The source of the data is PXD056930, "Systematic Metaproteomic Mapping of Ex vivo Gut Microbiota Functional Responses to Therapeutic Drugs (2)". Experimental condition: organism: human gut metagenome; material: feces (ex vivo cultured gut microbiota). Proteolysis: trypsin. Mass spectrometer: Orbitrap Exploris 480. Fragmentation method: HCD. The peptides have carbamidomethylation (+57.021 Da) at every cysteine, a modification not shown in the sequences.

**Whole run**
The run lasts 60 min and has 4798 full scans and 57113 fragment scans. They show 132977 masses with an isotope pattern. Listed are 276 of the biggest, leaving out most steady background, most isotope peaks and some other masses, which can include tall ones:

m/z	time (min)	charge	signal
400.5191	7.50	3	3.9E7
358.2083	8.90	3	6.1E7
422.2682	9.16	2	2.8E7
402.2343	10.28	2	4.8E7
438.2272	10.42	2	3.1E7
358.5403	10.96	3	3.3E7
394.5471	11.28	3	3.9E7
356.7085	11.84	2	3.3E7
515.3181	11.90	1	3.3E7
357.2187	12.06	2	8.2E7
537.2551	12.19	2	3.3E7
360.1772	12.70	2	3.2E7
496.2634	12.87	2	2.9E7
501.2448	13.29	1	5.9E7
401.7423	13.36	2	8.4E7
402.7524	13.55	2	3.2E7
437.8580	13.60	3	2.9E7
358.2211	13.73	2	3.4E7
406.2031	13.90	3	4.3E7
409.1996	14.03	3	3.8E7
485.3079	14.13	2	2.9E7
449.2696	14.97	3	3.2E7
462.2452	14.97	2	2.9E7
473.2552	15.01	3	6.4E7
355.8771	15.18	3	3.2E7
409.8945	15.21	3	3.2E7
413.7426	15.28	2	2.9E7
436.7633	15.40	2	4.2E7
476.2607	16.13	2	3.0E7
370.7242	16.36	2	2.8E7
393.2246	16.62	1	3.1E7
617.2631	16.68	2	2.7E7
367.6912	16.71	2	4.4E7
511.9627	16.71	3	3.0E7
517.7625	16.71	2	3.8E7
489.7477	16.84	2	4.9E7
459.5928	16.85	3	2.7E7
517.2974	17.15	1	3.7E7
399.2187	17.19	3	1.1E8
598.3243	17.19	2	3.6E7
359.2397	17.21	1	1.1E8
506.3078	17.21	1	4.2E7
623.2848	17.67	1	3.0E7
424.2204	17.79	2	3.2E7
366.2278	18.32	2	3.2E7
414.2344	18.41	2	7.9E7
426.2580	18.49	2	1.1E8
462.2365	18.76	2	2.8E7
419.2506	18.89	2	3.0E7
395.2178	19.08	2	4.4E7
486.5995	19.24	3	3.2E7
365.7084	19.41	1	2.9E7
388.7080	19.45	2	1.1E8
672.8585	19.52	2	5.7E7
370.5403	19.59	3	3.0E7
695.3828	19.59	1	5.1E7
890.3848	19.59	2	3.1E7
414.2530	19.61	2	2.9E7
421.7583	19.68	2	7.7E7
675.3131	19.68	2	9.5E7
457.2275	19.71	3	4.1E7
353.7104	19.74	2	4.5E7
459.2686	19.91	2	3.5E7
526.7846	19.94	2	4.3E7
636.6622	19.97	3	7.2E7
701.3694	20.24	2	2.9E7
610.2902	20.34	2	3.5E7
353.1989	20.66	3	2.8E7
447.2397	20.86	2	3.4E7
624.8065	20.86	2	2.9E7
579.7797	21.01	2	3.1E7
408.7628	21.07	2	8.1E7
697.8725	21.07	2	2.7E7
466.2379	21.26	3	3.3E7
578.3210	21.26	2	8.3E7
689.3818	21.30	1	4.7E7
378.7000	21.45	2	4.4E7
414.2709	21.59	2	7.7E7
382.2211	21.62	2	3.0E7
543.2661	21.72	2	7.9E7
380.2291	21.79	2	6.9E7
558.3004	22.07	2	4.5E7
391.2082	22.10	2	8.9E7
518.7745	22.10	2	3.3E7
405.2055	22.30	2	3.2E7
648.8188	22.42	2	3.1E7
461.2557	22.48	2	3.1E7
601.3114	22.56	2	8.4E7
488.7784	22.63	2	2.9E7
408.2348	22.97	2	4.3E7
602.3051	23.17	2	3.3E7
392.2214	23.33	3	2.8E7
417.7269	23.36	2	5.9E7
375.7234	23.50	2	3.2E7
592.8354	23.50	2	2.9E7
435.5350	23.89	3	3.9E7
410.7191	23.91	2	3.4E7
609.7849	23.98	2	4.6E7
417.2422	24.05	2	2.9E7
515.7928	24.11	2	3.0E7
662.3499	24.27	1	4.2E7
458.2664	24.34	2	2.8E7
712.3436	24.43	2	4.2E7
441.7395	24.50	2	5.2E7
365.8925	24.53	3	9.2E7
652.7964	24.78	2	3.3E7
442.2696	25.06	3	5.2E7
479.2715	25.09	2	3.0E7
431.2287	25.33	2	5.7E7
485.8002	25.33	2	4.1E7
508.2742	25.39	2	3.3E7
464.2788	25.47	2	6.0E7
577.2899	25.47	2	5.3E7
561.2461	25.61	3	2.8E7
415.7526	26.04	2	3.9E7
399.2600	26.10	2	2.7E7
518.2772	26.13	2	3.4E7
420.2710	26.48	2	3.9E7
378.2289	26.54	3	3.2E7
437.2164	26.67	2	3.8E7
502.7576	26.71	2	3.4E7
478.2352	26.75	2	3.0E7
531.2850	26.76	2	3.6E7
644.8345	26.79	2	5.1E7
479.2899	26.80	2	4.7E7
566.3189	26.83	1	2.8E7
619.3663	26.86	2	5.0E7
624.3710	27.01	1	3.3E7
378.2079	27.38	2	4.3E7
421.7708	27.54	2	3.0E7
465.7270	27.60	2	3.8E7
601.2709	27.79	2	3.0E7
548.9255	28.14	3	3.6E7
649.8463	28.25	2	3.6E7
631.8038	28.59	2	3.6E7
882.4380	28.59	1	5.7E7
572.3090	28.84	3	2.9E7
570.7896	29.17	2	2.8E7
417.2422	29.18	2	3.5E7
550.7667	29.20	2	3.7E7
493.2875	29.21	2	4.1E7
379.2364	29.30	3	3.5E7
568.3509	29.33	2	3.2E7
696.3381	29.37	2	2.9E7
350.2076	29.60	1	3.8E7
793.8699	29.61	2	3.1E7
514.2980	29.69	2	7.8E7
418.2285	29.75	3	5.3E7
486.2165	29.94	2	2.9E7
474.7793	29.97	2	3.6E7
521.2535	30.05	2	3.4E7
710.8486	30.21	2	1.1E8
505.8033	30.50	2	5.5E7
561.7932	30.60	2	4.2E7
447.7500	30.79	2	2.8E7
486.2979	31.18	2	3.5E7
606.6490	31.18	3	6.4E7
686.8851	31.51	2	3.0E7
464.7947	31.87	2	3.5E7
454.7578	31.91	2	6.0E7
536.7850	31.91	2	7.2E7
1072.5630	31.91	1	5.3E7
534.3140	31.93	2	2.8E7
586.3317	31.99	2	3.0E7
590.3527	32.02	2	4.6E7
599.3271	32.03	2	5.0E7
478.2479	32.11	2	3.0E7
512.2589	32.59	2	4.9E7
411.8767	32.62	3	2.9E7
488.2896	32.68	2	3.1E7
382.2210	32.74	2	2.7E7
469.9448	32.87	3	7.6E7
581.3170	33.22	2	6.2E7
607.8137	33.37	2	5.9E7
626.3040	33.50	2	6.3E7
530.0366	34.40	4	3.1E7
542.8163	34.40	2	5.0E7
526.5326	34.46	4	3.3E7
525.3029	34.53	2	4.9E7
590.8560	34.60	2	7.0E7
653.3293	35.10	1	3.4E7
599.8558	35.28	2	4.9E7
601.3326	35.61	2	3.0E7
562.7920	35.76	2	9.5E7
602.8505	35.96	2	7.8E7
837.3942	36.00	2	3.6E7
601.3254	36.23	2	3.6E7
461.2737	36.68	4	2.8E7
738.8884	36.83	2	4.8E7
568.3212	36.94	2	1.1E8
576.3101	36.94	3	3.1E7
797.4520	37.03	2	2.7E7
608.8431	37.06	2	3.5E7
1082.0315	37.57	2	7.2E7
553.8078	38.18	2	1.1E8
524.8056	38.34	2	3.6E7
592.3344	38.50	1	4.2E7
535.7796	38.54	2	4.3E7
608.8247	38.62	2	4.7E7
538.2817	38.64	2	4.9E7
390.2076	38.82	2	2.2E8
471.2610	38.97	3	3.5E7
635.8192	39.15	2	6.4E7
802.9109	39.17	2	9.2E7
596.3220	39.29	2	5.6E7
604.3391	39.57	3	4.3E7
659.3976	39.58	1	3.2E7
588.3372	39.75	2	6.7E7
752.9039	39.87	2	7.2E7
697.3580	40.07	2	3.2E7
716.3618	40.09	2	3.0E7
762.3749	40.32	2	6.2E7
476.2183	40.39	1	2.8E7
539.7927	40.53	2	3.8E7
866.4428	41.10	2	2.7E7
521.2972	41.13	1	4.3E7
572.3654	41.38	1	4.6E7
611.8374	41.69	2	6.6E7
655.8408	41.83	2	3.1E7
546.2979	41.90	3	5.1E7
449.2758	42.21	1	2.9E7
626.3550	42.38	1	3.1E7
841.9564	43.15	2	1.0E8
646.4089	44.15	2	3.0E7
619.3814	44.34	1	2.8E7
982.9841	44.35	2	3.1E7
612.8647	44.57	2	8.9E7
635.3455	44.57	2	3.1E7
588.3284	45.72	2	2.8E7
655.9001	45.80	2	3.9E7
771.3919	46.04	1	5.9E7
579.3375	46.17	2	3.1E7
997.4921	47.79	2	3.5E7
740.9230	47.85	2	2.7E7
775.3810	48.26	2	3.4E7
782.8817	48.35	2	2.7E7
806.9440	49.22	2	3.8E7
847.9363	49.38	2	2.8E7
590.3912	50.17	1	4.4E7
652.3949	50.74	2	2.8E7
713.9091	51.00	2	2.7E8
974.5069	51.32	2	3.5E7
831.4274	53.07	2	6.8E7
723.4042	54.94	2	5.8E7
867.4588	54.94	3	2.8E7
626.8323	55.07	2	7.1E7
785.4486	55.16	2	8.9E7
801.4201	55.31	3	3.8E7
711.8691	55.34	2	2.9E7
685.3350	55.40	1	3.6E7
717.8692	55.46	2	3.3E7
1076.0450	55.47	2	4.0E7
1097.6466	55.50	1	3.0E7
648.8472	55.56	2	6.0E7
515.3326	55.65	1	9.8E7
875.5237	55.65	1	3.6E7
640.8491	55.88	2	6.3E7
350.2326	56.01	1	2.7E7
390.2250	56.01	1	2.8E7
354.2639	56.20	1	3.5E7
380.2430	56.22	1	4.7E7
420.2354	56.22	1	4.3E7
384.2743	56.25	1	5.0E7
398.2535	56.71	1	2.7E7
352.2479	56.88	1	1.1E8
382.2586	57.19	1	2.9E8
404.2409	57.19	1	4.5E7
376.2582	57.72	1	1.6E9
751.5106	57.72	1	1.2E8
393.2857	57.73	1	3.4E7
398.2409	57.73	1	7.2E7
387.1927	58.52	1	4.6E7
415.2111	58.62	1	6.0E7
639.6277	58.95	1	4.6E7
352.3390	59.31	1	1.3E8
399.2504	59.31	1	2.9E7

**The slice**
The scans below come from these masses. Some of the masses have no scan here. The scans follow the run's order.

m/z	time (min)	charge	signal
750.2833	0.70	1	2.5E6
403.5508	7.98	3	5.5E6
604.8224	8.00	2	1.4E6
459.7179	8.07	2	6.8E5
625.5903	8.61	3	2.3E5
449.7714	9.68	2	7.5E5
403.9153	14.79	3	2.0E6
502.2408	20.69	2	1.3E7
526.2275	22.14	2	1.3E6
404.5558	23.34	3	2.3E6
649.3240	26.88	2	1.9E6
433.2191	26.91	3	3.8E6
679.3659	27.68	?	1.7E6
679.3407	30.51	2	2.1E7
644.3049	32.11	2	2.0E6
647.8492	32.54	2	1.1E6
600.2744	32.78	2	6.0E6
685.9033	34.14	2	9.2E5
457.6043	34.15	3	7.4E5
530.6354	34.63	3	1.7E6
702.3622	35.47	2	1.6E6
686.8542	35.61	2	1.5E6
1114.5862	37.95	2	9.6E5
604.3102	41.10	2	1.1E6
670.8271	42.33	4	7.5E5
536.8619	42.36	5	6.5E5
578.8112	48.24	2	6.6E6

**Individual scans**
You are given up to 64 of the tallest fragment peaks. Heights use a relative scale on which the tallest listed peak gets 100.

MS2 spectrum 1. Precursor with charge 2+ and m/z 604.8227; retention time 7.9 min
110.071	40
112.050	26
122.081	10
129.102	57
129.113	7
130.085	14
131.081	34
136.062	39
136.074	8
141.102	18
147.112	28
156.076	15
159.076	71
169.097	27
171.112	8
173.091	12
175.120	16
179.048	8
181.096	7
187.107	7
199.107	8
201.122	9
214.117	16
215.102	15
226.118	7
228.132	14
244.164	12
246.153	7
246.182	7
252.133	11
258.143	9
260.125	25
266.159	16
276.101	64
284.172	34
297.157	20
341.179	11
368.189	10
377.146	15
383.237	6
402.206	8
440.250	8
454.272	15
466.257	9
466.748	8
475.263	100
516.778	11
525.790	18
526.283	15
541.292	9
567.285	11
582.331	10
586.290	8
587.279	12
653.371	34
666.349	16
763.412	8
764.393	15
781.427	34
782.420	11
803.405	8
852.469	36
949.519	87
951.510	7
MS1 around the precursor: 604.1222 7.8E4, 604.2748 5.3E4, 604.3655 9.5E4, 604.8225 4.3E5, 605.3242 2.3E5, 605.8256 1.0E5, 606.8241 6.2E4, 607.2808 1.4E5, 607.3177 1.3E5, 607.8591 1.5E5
Interpretation: SATPAQAQAVHK (0.99)
Marked peaks: {"imm. H": 110.071, "y1-H2O": 129.102, "y1-NH3": 130.085, "a2": 131.081, "internal PA-CO": 141.102, "y1": 147.112, "b2": 159.076, "internal PA": 169.097, "internal AV": 171.112, "internal AT": 173.091, "internal TP-H2O": 181.096, "internal TP": 199.107, "b3": 260.125, "y2-H2O": 266.159, "y2": 284.172, "internal PAQ": 297.157, "internal ATPA": 341.179, "internal PAQA": 368.189, "y3": 383.237, "y4": 454.272, "y9-NH3^2": 466.748, "y9^2": 475.263, "y10-H2O^2": 516.778, "y10^2": 525.790, "internal PAQAQA": 567.285, "y5": 582.331, "y6": 653.371, "y7-NH3": 764.393, "y7": 781.427, "y8": 852.469, "y9": 949.519}

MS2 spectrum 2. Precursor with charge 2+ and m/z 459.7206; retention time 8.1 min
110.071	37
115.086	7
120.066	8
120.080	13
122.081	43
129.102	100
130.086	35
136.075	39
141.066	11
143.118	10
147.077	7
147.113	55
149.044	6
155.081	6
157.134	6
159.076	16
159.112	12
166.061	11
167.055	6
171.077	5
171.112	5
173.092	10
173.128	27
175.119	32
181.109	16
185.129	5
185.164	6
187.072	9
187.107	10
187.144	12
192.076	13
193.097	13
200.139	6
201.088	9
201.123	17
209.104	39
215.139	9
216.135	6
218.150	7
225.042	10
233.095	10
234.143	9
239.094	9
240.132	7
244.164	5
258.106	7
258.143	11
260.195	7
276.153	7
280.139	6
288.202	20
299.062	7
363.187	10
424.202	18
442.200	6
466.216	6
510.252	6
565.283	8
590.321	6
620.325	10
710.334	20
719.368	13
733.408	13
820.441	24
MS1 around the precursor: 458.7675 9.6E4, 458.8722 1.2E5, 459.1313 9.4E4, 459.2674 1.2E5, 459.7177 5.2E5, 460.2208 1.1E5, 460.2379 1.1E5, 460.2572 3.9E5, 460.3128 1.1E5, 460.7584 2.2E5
Interpretation: AHAEFSEK (0.99)
Marked peaks: {"imm. H": 110.071, "imm. F": 120.080, "y1-H2O": 129.102, "y1-NH3": 130.086, "y1": 147.113, "a2": 181.109, "b2": 209.104, "y2-H2O": 258.143, "y2": 276.153, "b3": 280.139, "y3": 363.187, "y7^2": 424.202, "y4": 510.252, "y6": 710.334}

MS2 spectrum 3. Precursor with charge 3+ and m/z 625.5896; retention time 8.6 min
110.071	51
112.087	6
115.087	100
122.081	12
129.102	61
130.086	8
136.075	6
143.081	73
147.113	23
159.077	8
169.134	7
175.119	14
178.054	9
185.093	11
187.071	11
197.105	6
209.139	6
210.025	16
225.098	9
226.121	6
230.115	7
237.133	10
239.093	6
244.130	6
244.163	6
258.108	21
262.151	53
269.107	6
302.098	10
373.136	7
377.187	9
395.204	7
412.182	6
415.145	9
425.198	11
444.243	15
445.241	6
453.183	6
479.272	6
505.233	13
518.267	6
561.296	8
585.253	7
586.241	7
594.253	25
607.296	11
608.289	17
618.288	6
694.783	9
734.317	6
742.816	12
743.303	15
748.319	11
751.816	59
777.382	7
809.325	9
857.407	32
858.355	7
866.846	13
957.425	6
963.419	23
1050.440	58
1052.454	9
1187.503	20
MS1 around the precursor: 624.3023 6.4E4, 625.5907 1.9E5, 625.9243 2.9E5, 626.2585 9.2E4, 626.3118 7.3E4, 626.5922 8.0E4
Interpretation: AADDPSMHSSQNEQDSR (0.99)
Marked peaks: {"imm. H": 110.071, "imm. R-NH3": 112.087, "a2": 115.087, "b2": 143.081, "internal AD-CO": 159.077, "y1": 175.119, "internal PS": 185.093, "internal AD": 187.071, "internal HS": 225.098, "a3": 230.115, "b3": 258.108, "y2": 262.151, "internal MH": 269.107, "internal ADD": 302.098, "b4": 373.136, "internal DDPS": 415.145, "y4": 505.233, "y10-H2O^2": 585.253, "y10^2": 594.253, "y12-NH3^2": 694.783, "y13-H2O^2": 742.816, "y13-NH3^2": 743.303, "y6": 748.319, "y13^2": 751.816, "y14^2": 809.325, "y7-H2O": 858.355, "y15^2": 866.846, "y8": 963.419, "y9": 1050.440, "y10": 1187.503}

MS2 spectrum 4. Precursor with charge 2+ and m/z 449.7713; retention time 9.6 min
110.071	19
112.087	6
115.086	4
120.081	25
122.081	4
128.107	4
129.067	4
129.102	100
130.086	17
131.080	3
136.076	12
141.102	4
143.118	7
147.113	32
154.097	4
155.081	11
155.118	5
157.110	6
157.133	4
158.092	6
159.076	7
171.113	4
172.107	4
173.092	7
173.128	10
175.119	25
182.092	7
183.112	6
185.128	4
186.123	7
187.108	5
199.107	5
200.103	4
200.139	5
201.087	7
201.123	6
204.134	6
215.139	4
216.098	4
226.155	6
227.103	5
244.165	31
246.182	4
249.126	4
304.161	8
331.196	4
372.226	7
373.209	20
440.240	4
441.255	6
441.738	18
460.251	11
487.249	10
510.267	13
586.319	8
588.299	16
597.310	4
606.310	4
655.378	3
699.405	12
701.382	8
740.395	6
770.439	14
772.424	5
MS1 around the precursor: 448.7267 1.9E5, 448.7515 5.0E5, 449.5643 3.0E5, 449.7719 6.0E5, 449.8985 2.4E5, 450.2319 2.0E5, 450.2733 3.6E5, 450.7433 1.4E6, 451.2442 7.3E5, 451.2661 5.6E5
Interpretation: KAIVDGAPK (0.80) / KALEVNPK (0.15)
Different peptides fit this precursor.
Marked peaks under the best match: {"y1-H2O": 129.102, "y1-NH3": 130.086, "y1": 147.113, "b2-NH3": 183.112, "b2": 200.139, "y2-H2O": 226.155, "y2": 244.165, "y4": 372.226, "prec-NH3^2": 441.255, "y5": 487.249, "y6": 586.319, "b7": 655.378, "y7": 699.405, "y8": 770.439}

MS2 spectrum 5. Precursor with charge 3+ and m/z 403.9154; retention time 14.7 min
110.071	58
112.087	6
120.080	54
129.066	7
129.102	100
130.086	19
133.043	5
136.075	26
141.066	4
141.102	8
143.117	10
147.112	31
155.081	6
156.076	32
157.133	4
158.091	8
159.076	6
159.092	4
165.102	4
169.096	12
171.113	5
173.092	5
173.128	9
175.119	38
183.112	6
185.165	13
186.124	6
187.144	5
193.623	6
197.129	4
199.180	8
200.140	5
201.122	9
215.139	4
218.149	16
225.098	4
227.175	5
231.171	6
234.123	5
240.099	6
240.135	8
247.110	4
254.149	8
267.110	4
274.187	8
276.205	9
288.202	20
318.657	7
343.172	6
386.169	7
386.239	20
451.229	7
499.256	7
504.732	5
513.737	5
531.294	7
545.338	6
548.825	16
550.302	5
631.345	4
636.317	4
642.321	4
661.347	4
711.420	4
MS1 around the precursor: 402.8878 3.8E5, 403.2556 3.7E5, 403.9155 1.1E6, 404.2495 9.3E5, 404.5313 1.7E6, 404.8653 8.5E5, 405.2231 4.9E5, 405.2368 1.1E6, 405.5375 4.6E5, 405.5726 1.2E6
Interpretation: IVRPISSAPAAK (0.75)
Marked peaks: {"imm. R-NH3": 112.087, "y1-H2O": 129.102, "y1-NH3": 130.086, "y1": 147.112, "a2": 185.165, "y4^2": 193.623, "y2-H2O": 200.140, "y2-NH3": 201.122, "y2": 218.149, "y4": 386.239, "y11^2": 548.825, "y7": 631.345}

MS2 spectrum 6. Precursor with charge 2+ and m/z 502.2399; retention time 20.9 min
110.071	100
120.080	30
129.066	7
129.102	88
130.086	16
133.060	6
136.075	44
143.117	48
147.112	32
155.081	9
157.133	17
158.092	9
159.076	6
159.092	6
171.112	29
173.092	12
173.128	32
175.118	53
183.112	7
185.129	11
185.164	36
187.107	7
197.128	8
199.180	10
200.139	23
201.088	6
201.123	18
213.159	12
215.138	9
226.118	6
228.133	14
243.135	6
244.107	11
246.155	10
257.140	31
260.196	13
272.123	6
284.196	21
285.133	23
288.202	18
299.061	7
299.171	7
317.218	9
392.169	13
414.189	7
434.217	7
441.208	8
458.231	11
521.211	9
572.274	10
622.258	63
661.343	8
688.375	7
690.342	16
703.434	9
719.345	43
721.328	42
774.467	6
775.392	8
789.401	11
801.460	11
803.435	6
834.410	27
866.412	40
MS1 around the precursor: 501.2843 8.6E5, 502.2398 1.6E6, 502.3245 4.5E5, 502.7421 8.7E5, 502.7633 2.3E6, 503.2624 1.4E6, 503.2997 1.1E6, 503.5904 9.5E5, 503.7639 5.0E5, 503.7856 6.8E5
Interpretation: HFFNPADR (0.99)
Marked peaks: {"imm. H": 110.071, "imm. F": 120.080, "y1-NH3": 158.092, "y1": 175.118, "a2": 257.140, "b2": 285.133, "b3-H2O": 414.189, "y4-NH3": 441.208, "y4": 458.231, "y5": 572.274, "y6": 719.345, "y7": 866.412}

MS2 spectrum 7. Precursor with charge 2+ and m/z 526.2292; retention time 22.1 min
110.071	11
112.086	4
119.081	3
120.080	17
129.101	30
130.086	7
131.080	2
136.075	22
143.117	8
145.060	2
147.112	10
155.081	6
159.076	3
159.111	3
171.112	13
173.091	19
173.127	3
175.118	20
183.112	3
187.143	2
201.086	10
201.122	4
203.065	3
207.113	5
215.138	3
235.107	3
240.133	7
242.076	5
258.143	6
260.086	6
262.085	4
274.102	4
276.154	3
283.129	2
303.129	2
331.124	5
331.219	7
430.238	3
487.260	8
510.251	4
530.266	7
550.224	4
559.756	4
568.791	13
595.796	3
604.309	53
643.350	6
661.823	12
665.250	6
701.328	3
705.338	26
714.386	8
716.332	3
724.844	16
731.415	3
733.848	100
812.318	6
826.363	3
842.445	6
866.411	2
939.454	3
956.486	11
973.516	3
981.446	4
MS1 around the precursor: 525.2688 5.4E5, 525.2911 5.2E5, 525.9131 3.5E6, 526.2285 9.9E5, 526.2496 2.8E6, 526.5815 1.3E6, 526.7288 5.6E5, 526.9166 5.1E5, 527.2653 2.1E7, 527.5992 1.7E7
Interpretation: [Gln->pyro-Glu]-QKFDMEDR (0.90)
Marked peaks: {"imm. R-NH3": 112.086, "imm. F": 120.080, "y1": 175.118, "b2": 240.133, "y4": 550.224, "y5": 665.250, "y6": 812.318}

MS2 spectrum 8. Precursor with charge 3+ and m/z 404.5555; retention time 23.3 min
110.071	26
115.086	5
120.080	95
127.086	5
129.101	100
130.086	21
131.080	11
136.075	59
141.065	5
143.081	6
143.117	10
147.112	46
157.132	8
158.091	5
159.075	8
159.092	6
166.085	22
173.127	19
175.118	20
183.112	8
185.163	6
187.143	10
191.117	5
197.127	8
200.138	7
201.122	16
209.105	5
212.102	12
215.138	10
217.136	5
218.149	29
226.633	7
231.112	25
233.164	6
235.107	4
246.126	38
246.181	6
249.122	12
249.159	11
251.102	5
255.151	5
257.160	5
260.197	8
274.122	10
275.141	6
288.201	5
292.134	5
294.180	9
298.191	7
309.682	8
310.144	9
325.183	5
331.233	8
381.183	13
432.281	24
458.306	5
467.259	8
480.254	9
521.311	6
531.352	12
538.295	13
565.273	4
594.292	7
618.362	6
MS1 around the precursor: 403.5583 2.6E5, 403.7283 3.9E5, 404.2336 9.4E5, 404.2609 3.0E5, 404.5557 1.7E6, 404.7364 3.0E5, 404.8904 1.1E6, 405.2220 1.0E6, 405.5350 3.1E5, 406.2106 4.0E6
Interpretation: none found

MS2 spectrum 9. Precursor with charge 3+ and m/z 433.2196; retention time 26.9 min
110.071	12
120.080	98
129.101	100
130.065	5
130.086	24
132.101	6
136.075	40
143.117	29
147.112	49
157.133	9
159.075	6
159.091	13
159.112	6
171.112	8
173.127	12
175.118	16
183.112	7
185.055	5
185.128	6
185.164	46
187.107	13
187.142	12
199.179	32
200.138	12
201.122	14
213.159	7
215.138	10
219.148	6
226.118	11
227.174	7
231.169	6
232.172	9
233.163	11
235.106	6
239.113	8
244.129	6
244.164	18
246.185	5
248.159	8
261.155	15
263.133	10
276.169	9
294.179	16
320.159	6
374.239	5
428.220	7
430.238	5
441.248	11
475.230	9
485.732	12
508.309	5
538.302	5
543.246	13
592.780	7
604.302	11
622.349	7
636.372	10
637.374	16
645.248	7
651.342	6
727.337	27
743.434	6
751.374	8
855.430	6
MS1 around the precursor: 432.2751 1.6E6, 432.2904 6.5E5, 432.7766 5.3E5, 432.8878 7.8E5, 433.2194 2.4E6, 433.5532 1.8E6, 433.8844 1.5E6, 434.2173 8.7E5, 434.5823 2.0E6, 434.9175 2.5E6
Interpretation: LVDDKGNDFFK (0.99)
Marked peaks: {"imm. F": 120.080, "y1-H2O": 129.101, "y1-NH3": 130.086, "y1": 147.112, "a2": 185.164, "b2": 213.159, "y2-H2O": 276.169, "y2": 294.179, "y7^2": 428.220, "y3": 441.248, "y8^2": 485.732, "y9^2": 543.246, "y10^2": 592.780, "y6": 727.337, "y7": 855.430}

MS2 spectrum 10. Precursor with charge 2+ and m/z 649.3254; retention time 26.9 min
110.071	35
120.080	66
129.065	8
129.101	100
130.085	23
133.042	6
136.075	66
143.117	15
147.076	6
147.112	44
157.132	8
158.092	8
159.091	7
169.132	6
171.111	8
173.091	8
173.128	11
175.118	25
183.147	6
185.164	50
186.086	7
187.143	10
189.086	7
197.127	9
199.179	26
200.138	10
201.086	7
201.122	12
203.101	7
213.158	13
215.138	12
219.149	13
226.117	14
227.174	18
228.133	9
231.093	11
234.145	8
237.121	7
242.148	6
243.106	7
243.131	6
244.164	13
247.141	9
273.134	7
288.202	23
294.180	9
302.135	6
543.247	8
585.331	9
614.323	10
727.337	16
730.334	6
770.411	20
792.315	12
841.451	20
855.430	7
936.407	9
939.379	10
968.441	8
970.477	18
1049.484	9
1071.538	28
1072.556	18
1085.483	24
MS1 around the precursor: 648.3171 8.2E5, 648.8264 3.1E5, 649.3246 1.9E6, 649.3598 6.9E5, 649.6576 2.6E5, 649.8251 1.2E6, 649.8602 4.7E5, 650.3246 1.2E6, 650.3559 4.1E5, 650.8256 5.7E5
Same neutral mass as scan 9, at another charge and at about the same time. The peaks in common include that scan's b2, y1, y2, y6, y7 and y9^2.
Interpretation: LVDDKGNDFFK (0.99)
Marked peaks: {"imm. F": 120.080, "y1-H2O": 129.101, "y1-NH3": 130.085, "y1": 147.112, "a2": 185.164, "b2": 213.158, "y2": 294.180, "y9^2": 543.247, "y6": 727.337, "y7": 855.430, "y9": 1085.483}

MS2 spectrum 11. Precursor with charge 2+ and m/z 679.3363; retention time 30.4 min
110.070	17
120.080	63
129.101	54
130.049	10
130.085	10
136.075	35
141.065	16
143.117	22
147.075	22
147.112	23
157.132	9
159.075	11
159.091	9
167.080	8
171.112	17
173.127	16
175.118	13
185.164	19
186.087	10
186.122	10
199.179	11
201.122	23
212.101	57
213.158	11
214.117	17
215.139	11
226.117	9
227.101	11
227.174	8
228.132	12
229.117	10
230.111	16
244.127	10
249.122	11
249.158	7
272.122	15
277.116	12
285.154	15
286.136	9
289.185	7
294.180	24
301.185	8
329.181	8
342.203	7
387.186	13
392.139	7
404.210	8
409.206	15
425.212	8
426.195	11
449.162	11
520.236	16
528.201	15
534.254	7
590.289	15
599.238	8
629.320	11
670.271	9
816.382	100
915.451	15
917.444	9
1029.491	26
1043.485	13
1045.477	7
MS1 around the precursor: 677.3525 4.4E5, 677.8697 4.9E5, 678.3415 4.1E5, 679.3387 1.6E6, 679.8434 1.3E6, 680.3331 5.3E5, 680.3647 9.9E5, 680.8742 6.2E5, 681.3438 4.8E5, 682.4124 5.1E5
Interpretation: GTAVNVPEWDAAK (0.90)
Marked peaks: {"y1-H2O": 129.101, "y1-NH3": 130.085, "b2-H2O": 141.065, "y1": 147.112, "b2": 159.075, "imm. W": 159.091, "y2-NH3": 201.122, "b3-H2O": 212.101, "b3": 230.111, "internal AVN": 285.154, "y3": 289.185, "a4": 301.185, "b4": 329.181, "y4-NH3": 387.186, "y4": 404.210, "b5-H2O": 425.212, "b5-NH3": 426.195, "internal PEWD": 528.201, "y5": 590.289, "internal PEWDA": 599.238, "y7": 816.382, "y8": 915.451, "y9": 1029.491}

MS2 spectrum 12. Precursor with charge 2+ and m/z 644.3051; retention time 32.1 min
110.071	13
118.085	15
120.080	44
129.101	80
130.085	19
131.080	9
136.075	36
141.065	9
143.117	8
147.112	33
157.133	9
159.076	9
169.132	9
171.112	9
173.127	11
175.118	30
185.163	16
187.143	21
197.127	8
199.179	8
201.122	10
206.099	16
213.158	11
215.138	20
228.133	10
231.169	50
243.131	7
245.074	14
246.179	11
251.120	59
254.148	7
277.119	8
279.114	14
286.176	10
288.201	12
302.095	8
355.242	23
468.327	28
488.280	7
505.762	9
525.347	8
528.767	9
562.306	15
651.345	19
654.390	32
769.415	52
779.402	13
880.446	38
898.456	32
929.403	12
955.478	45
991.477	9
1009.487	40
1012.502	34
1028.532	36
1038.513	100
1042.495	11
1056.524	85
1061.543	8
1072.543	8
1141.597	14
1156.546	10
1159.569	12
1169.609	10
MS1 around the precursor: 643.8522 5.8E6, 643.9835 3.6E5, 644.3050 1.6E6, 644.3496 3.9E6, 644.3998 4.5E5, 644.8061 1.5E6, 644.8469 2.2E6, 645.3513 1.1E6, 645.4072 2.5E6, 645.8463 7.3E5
Interpretation: MFETQYEALR (0.99)
Marked peaks: {"imm. F": 120.080, "imm. Y": 136.075, "y1": 175.118, "a2": 251.120, "b2": 279.114, "y2": 288.201, "y4": 488.280, "y5": 651.345, "y6": 779.402, "y7": 880.446, "y8-H2O": 991.477, "y8": 1009.487, "y9": 1156.546}

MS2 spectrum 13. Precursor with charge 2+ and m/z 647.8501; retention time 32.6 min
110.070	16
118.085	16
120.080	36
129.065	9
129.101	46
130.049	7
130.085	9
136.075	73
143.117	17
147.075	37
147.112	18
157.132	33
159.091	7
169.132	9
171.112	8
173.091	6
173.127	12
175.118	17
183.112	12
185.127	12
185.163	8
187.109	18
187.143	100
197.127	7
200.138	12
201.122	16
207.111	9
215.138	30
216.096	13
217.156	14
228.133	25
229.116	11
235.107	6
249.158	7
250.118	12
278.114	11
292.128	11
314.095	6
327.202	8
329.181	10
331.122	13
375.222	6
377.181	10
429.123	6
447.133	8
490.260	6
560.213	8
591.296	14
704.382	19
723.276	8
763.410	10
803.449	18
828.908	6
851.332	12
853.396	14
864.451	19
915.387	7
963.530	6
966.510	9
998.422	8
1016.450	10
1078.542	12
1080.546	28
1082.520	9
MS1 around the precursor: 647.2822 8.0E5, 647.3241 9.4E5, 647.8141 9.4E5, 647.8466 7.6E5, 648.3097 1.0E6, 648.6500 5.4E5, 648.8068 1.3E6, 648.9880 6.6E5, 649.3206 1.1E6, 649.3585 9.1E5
Interpretation: TINYVITDVEK (0.99)
Marked peaks: {"y1-H2O": 129.101, "y1-NH3": 130.085, "imm. Y": 136.075, "y1": 147.112, "a2": 187.143, "b2-H2O": 197.127, "b2": 215.138, "b3": 329.181, "y3": 375.222, "internal NYV": 377.181, "y5": 591.296, "y6": 704.382, "y7": 803.449, "y8": 966.510, "y9": 1080.546}

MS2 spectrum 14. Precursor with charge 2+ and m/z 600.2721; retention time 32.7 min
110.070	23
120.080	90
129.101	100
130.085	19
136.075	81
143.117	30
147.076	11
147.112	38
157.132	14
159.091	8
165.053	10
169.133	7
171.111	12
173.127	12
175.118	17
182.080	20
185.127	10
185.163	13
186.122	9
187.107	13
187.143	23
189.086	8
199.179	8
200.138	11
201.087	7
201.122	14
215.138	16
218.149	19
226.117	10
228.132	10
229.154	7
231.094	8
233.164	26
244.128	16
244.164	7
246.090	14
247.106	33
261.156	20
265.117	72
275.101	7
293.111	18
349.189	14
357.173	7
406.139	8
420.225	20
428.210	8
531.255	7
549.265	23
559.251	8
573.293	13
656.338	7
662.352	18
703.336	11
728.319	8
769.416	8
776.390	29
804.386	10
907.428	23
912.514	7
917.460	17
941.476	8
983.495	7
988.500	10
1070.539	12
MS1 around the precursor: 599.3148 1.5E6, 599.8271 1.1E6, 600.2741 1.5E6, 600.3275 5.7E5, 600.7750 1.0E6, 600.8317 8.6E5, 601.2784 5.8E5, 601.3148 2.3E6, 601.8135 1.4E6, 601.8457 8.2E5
Interpretation: EYMNIEAMAK (0.99)
Marked peaks: {"y1-H2O": 129.101, "y1-NH3": 130.085, "imm. Y": 136.075, "y1": 147.112, "y2-H2O": 200.138, "y2-NH3": 201.122, "y2": 218.149, "a2": 265.117, "b2-H2O": 275.101, "b2": 293.111, "y3": 349.189, "internal NIE": 357.173, "b3-H2O": 406.139, "y4": 420.225, "internal NIEA": 428.210, "y5-H2O": 531.255, "y5": 549.265, "y6": 662.352, "y7": 776.390, "y8": 907.428}

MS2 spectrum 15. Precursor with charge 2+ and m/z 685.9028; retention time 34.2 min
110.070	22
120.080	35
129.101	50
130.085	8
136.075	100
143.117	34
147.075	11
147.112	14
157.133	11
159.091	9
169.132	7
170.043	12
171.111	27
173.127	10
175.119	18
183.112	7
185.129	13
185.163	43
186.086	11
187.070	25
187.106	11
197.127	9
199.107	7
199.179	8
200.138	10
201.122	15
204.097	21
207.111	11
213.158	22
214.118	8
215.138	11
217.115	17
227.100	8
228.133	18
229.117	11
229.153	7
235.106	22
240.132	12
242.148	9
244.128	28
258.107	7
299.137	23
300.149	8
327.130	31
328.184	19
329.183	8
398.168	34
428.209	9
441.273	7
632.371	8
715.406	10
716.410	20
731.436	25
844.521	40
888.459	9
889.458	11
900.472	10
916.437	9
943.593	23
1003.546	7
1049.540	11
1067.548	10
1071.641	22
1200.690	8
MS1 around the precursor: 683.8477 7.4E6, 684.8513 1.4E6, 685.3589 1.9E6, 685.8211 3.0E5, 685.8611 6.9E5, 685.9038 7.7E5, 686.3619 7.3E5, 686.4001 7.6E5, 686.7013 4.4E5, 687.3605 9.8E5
Interpretation: GLEGAVIVDTIKR (0.99)
Marked peaks: {"a2": 143.117, "b2": 171.111, "y1": 175.119, "b3": 300.149, "b5": 428.209, "y5": 632.371, "y6": 731.436, "y7": 844.521, "y8": 943.593, "y10": 1071.641, "y11": 1200.690}

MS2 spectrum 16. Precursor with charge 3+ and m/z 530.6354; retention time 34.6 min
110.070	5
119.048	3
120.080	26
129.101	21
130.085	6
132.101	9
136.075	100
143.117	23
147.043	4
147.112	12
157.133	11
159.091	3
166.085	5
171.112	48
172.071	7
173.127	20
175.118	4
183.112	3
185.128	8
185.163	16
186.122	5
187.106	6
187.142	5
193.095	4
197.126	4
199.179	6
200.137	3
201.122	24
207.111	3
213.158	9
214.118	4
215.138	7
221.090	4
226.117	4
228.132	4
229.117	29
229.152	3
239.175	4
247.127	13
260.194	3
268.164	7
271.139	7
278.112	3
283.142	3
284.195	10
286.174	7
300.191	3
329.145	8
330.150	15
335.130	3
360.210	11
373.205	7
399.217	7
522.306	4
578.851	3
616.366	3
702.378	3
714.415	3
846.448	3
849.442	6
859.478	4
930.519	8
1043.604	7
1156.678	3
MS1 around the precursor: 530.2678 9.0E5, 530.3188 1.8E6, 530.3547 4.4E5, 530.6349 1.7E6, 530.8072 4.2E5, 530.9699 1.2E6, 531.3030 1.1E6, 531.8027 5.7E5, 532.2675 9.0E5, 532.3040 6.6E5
Interpretation: YGNVILADKELNIK (0.50) / YGNVILADKELNLK (0.50)
The sequence fits with Ile and with Leu.
Marked peaks under the best match: {"y1-H2O": 129.101, "y1-NH3": 130.085, "imm. Y": 136.075, "y1": 147.112, "a2": 193.095, "b2": 221.090, "y2": 260.194, "internal GNV": 271.139, "b3": 335.130, "y9^2": 522.306, "y10^2": 578.851, "y5": 616.366, "b8": 846.448, "y7": 859.478, "y8": 930.519, "y9": 1043.604, "y10": 1156.678}

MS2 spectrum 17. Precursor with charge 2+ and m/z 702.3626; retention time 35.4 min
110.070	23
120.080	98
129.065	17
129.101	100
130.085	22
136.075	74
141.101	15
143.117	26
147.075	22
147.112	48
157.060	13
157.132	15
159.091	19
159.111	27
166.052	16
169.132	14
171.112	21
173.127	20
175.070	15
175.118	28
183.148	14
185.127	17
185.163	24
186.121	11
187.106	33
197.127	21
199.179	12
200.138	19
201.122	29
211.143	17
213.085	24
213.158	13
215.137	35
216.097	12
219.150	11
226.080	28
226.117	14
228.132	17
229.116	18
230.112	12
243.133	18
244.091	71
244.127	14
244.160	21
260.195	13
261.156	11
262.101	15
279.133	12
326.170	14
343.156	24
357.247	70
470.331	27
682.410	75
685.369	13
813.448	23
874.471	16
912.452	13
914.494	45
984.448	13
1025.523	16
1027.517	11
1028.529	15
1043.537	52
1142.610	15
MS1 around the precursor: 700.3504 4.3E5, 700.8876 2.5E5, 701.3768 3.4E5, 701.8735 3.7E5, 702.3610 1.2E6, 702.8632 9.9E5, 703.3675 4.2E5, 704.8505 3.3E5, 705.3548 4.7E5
Interpretation: no reliable match

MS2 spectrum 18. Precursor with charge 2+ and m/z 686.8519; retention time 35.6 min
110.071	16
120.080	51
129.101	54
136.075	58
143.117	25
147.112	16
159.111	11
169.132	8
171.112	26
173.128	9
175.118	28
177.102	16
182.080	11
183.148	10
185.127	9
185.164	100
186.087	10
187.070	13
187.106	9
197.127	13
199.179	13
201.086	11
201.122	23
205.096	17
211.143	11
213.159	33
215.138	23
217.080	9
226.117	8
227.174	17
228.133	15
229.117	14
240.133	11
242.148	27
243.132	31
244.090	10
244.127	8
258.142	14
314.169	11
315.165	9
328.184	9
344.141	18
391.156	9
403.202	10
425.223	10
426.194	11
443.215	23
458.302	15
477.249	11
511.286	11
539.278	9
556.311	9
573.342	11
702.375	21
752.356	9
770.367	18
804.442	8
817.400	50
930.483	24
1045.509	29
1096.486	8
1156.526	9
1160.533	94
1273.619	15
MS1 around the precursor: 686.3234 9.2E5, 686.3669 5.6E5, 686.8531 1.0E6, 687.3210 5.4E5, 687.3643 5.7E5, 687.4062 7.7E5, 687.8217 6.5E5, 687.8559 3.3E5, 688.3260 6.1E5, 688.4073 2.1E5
Interpretation: VLDDLDEDALVR (0.99)
Marked peaks: {"y1": 175.118, "a2": 185.164, "b2": 213.159, "b3": 328.184, "internal LDD": 344.141, "b4": 443.215, "y4": 458.302, "y5-NH3": 556.311, "y6": 702.375, "y7": 817.400, "y8": 930.483, "y9": 1045.509, "y10": 1160.533, "y11": 1273.619}

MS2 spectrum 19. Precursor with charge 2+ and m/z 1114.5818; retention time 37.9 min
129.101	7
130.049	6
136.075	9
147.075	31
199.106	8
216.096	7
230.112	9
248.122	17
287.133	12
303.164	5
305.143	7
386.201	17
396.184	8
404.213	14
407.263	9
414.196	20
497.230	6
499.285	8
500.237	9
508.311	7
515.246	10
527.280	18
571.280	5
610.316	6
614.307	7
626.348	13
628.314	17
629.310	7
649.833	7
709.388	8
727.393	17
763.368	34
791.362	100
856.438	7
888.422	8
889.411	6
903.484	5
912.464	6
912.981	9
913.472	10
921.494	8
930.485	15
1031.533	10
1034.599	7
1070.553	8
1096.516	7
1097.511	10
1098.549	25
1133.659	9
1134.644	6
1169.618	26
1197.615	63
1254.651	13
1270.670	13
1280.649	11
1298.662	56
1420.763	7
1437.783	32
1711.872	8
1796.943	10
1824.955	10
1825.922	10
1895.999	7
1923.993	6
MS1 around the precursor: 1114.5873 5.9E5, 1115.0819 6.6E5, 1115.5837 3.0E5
Interpretation: VREDAGYPPLVTPTSQIVGTQ (0.99)
Marked peaks: {"y1-NH3": 130.049, "imm. Y": 136.075, "y1": 147.075, "internal TP": 199.106, "internal SQ": 216.096, "y2-H2O": 230.112, "y2": 248.122, "y3-H2O": 287.133, "y3": 305.143, "y4-H2O": 386.201, "y4": 404.213, "internal PPLV": 407.263, "internal PTSQ": 414.196, "y5-H2O": 499.285, "b4": 500.237, "internal PPLVT": 508.311, "internal PTSQI": 527.280, "b5": 571.280, "internal PTSQIV": 626.348, "b6": 628.314, "b12^2": 649.833, "a7": 763.368, "b7": 791.362, "b16^2": 856.438, "b8": 888.422, "y9-H2O": 912.464, "b17^2": 912.981, "y9-NH3": 913.472, "y9": 930.485, "y10": 1031.533, "a10": 1070.553, "b10": 1098.549, "a11": 1169.618, "b11": 1197.615, "a12": 1270.670, "b12-H2O": 1280.649, "b12": 1298.662, "y14-NH3": 1420.763, "y14": 1437.783, "b16": 1711.872, "a17": 1796.943, "b17": 1824.955, "y18-H2O": 1825.922, "a18": 1895.999, "b18": 1923.993}

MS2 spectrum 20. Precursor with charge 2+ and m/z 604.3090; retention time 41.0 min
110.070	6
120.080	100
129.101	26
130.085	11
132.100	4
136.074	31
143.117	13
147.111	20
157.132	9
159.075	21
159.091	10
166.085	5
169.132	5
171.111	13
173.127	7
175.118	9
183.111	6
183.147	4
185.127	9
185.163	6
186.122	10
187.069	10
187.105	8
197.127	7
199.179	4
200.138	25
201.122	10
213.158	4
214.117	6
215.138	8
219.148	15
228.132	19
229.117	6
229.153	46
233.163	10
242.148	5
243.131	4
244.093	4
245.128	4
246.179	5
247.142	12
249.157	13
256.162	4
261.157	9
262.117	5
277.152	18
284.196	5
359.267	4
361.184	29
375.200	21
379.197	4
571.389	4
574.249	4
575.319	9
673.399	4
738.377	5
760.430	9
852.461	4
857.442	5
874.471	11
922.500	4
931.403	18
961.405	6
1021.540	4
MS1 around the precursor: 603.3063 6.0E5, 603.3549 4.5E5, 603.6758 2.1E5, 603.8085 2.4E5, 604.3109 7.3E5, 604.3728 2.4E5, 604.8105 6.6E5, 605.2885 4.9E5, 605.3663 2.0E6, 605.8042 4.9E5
Interpretation: DAFNSWQLVK (0.99)
Marked peaks: {"imm. F": 120.080, "y1-H2O": 129.101, "y1-NH3": 130.085, "y1": 147.111, "a2": 159.075, "imm. W": 159.091, "b2": 187.069, "y2-NH3": 229.153, "y2": 246.179, "y3": 359.267, "y5": 673.399, "y6": 760.430, "y7-NH3": 857.442, "y7": 874.471, "y8": 1021.540}

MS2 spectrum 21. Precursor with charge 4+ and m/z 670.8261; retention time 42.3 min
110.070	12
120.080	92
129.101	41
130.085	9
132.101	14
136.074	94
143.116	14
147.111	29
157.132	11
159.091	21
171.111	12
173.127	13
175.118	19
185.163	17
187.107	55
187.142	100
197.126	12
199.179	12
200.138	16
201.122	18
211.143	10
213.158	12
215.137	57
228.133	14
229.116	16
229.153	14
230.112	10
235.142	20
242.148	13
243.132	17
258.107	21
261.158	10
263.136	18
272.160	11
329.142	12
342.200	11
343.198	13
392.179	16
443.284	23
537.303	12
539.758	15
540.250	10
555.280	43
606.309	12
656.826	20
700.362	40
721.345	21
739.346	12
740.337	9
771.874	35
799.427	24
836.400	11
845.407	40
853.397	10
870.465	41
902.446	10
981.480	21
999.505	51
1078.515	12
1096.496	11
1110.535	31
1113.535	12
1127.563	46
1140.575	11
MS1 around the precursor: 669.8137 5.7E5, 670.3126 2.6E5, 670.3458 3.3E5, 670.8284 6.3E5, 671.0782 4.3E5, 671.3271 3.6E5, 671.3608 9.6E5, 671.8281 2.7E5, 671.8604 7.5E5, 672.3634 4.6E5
Interpretation: EGYEQISAIFTETADQEKEHAKR (0.90)
Marked peaks: {"imm. H": 110.070, "imm. F": 120.080, "imm. Y": 136.074, "y4^3": 171.111, "y1": 175.118, "internal ISA": 272.160, "y10^2": 606.309, "y11^2": 656.826, "y12^2": 721.345, "y13^2": 771.874, "y14-H2O^2": 836.400, "y14^2": 845.407, "y9": 1140.575}

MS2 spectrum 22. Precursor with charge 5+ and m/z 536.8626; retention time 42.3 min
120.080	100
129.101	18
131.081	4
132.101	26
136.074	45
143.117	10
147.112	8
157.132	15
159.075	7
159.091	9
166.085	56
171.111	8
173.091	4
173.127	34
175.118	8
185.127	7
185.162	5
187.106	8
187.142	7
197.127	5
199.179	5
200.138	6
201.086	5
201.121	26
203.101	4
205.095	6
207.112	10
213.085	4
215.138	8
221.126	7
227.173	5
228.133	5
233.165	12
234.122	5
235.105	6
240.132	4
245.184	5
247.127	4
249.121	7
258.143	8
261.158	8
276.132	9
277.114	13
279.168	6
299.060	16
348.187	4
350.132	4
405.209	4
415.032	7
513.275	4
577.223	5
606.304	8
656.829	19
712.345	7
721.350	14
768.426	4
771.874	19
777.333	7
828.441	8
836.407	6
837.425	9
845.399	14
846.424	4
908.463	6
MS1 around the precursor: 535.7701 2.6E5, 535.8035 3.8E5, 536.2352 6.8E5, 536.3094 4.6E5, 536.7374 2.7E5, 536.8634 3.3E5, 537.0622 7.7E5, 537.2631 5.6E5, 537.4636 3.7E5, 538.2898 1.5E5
Same neutral mass as scan 21, at another charge and at about the same time. The peaks in common include scan 21's y1, y10^2, y11^2, y12^2, y13^2 and y14^2.
Interpretation: EGYEQISAIFTETADQEKEHAKR (0.90)
Marked peaks: {"imm. F": 120.080, "imm. Y": 136.074, "a2": 159.075, "y1": 175.118, "b3": 350.132, "y8^2": 513.275, "y10^2": 606.304, "y11^2": 656.829, "y12-H2O^2": 712.345, "y12^2": 721.350, "y13^2": 771.874, "y14-H2O^2": 836.407, "y14^2": 845.399}

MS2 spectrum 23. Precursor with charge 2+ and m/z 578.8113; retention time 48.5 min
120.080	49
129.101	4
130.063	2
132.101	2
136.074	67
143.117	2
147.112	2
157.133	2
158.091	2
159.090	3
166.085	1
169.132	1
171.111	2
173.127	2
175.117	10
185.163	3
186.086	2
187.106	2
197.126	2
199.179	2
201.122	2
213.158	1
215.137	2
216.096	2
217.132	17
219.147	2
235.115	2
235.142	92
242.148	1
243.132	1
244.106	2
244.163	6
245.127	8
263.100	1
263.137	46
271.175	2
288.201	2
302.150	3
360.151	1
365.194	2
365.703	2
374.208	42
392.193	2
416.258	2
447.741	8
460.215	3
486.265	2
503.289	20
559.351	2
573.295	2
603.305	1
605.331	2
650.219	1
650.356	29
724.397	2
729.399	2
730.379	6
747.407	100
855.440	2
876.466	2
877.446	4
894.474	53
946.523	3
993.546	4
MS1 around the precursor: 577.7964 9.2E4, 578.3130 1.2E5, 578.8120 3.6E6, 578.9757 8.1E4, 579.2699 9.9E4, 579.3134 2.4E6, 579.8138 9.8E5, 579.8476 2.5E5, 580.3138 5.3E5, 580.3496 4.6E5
Interpretation: YVFPFSQLR (0.99)
Marked peaks: {"imm. F": 120.080, "imm. Y": 136.074, "y1-NH3": 158.091, "y1": 175.117, "internal SQ": 216.096, "a2": 235.142, "internal QL": 242.148, "b2-H2O": 245.127, "b2": 263.137, "y2-NH3": 271.175, "y2": 288.201, "y6^2": 374.208, "b3-H2O": 392.193, "y3": 416.258, "y7^2": 447.741, "internal PFSQ": 460.215, "y4-NH3": 486.265, "y4": 503.289, "internal PFSQL": 573.295, "y5": 650.356, "y6-H2O": 729.399, "y6-NH3": 730.379, "y6": 747.407, "y7-H2O": 876.466, "y7-NH3": 877.446, "y7": 894.474, "y8": 993.546}

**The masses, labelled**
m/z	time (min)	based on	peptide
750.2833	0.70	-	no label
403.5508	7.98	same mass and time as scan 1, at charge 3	SATPAQAQAVHK
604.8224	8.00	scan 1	SATPAQAQAVHK
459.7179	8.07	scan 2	AHAEFSEK
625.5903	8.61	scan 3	AADDPSMHSSQNEQDSR
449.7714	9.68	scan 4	KAIVDGAPK (uncertain)
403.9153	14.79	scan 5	IVRPISSAPAAK (uncertain)
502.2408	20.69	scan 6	HFFNPADR
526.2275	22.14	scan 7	[Gln->pyro-Glu]-QKFDMEDR
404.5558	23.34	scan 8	no label
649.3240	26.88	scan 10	LVDDKGNDFFK
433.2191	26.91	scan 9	LVDDKGNDFFK
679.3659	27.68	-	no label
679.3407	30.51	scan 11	GTAVNVPEWDAAK
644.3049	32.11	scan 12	MFETQYEALR
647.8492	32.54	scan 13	TINYVITDVEK
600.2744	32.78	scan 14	EYMNIEAMAK
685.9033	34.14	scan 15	GLEGAVIVDTIKR
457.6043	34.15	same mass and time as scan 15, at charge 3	GLEGAVIVDTIKR
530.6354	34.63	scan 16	YGNVILADKELNIK (I or L uncertain)
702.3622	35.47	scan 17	no label
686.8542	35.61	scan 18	VLDDLDEDALVR
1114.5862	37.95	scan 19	VREDAGYPPLVTPTSQIVGTQ
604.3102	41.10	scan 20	DAFNSWQLVK
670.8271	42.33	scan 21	EGYEQISAIFTETADQEKEHAKR
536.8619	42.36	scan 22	EGYEQISAIFTETADQEKEHAKR
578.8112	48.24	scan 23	YVFPFSQLR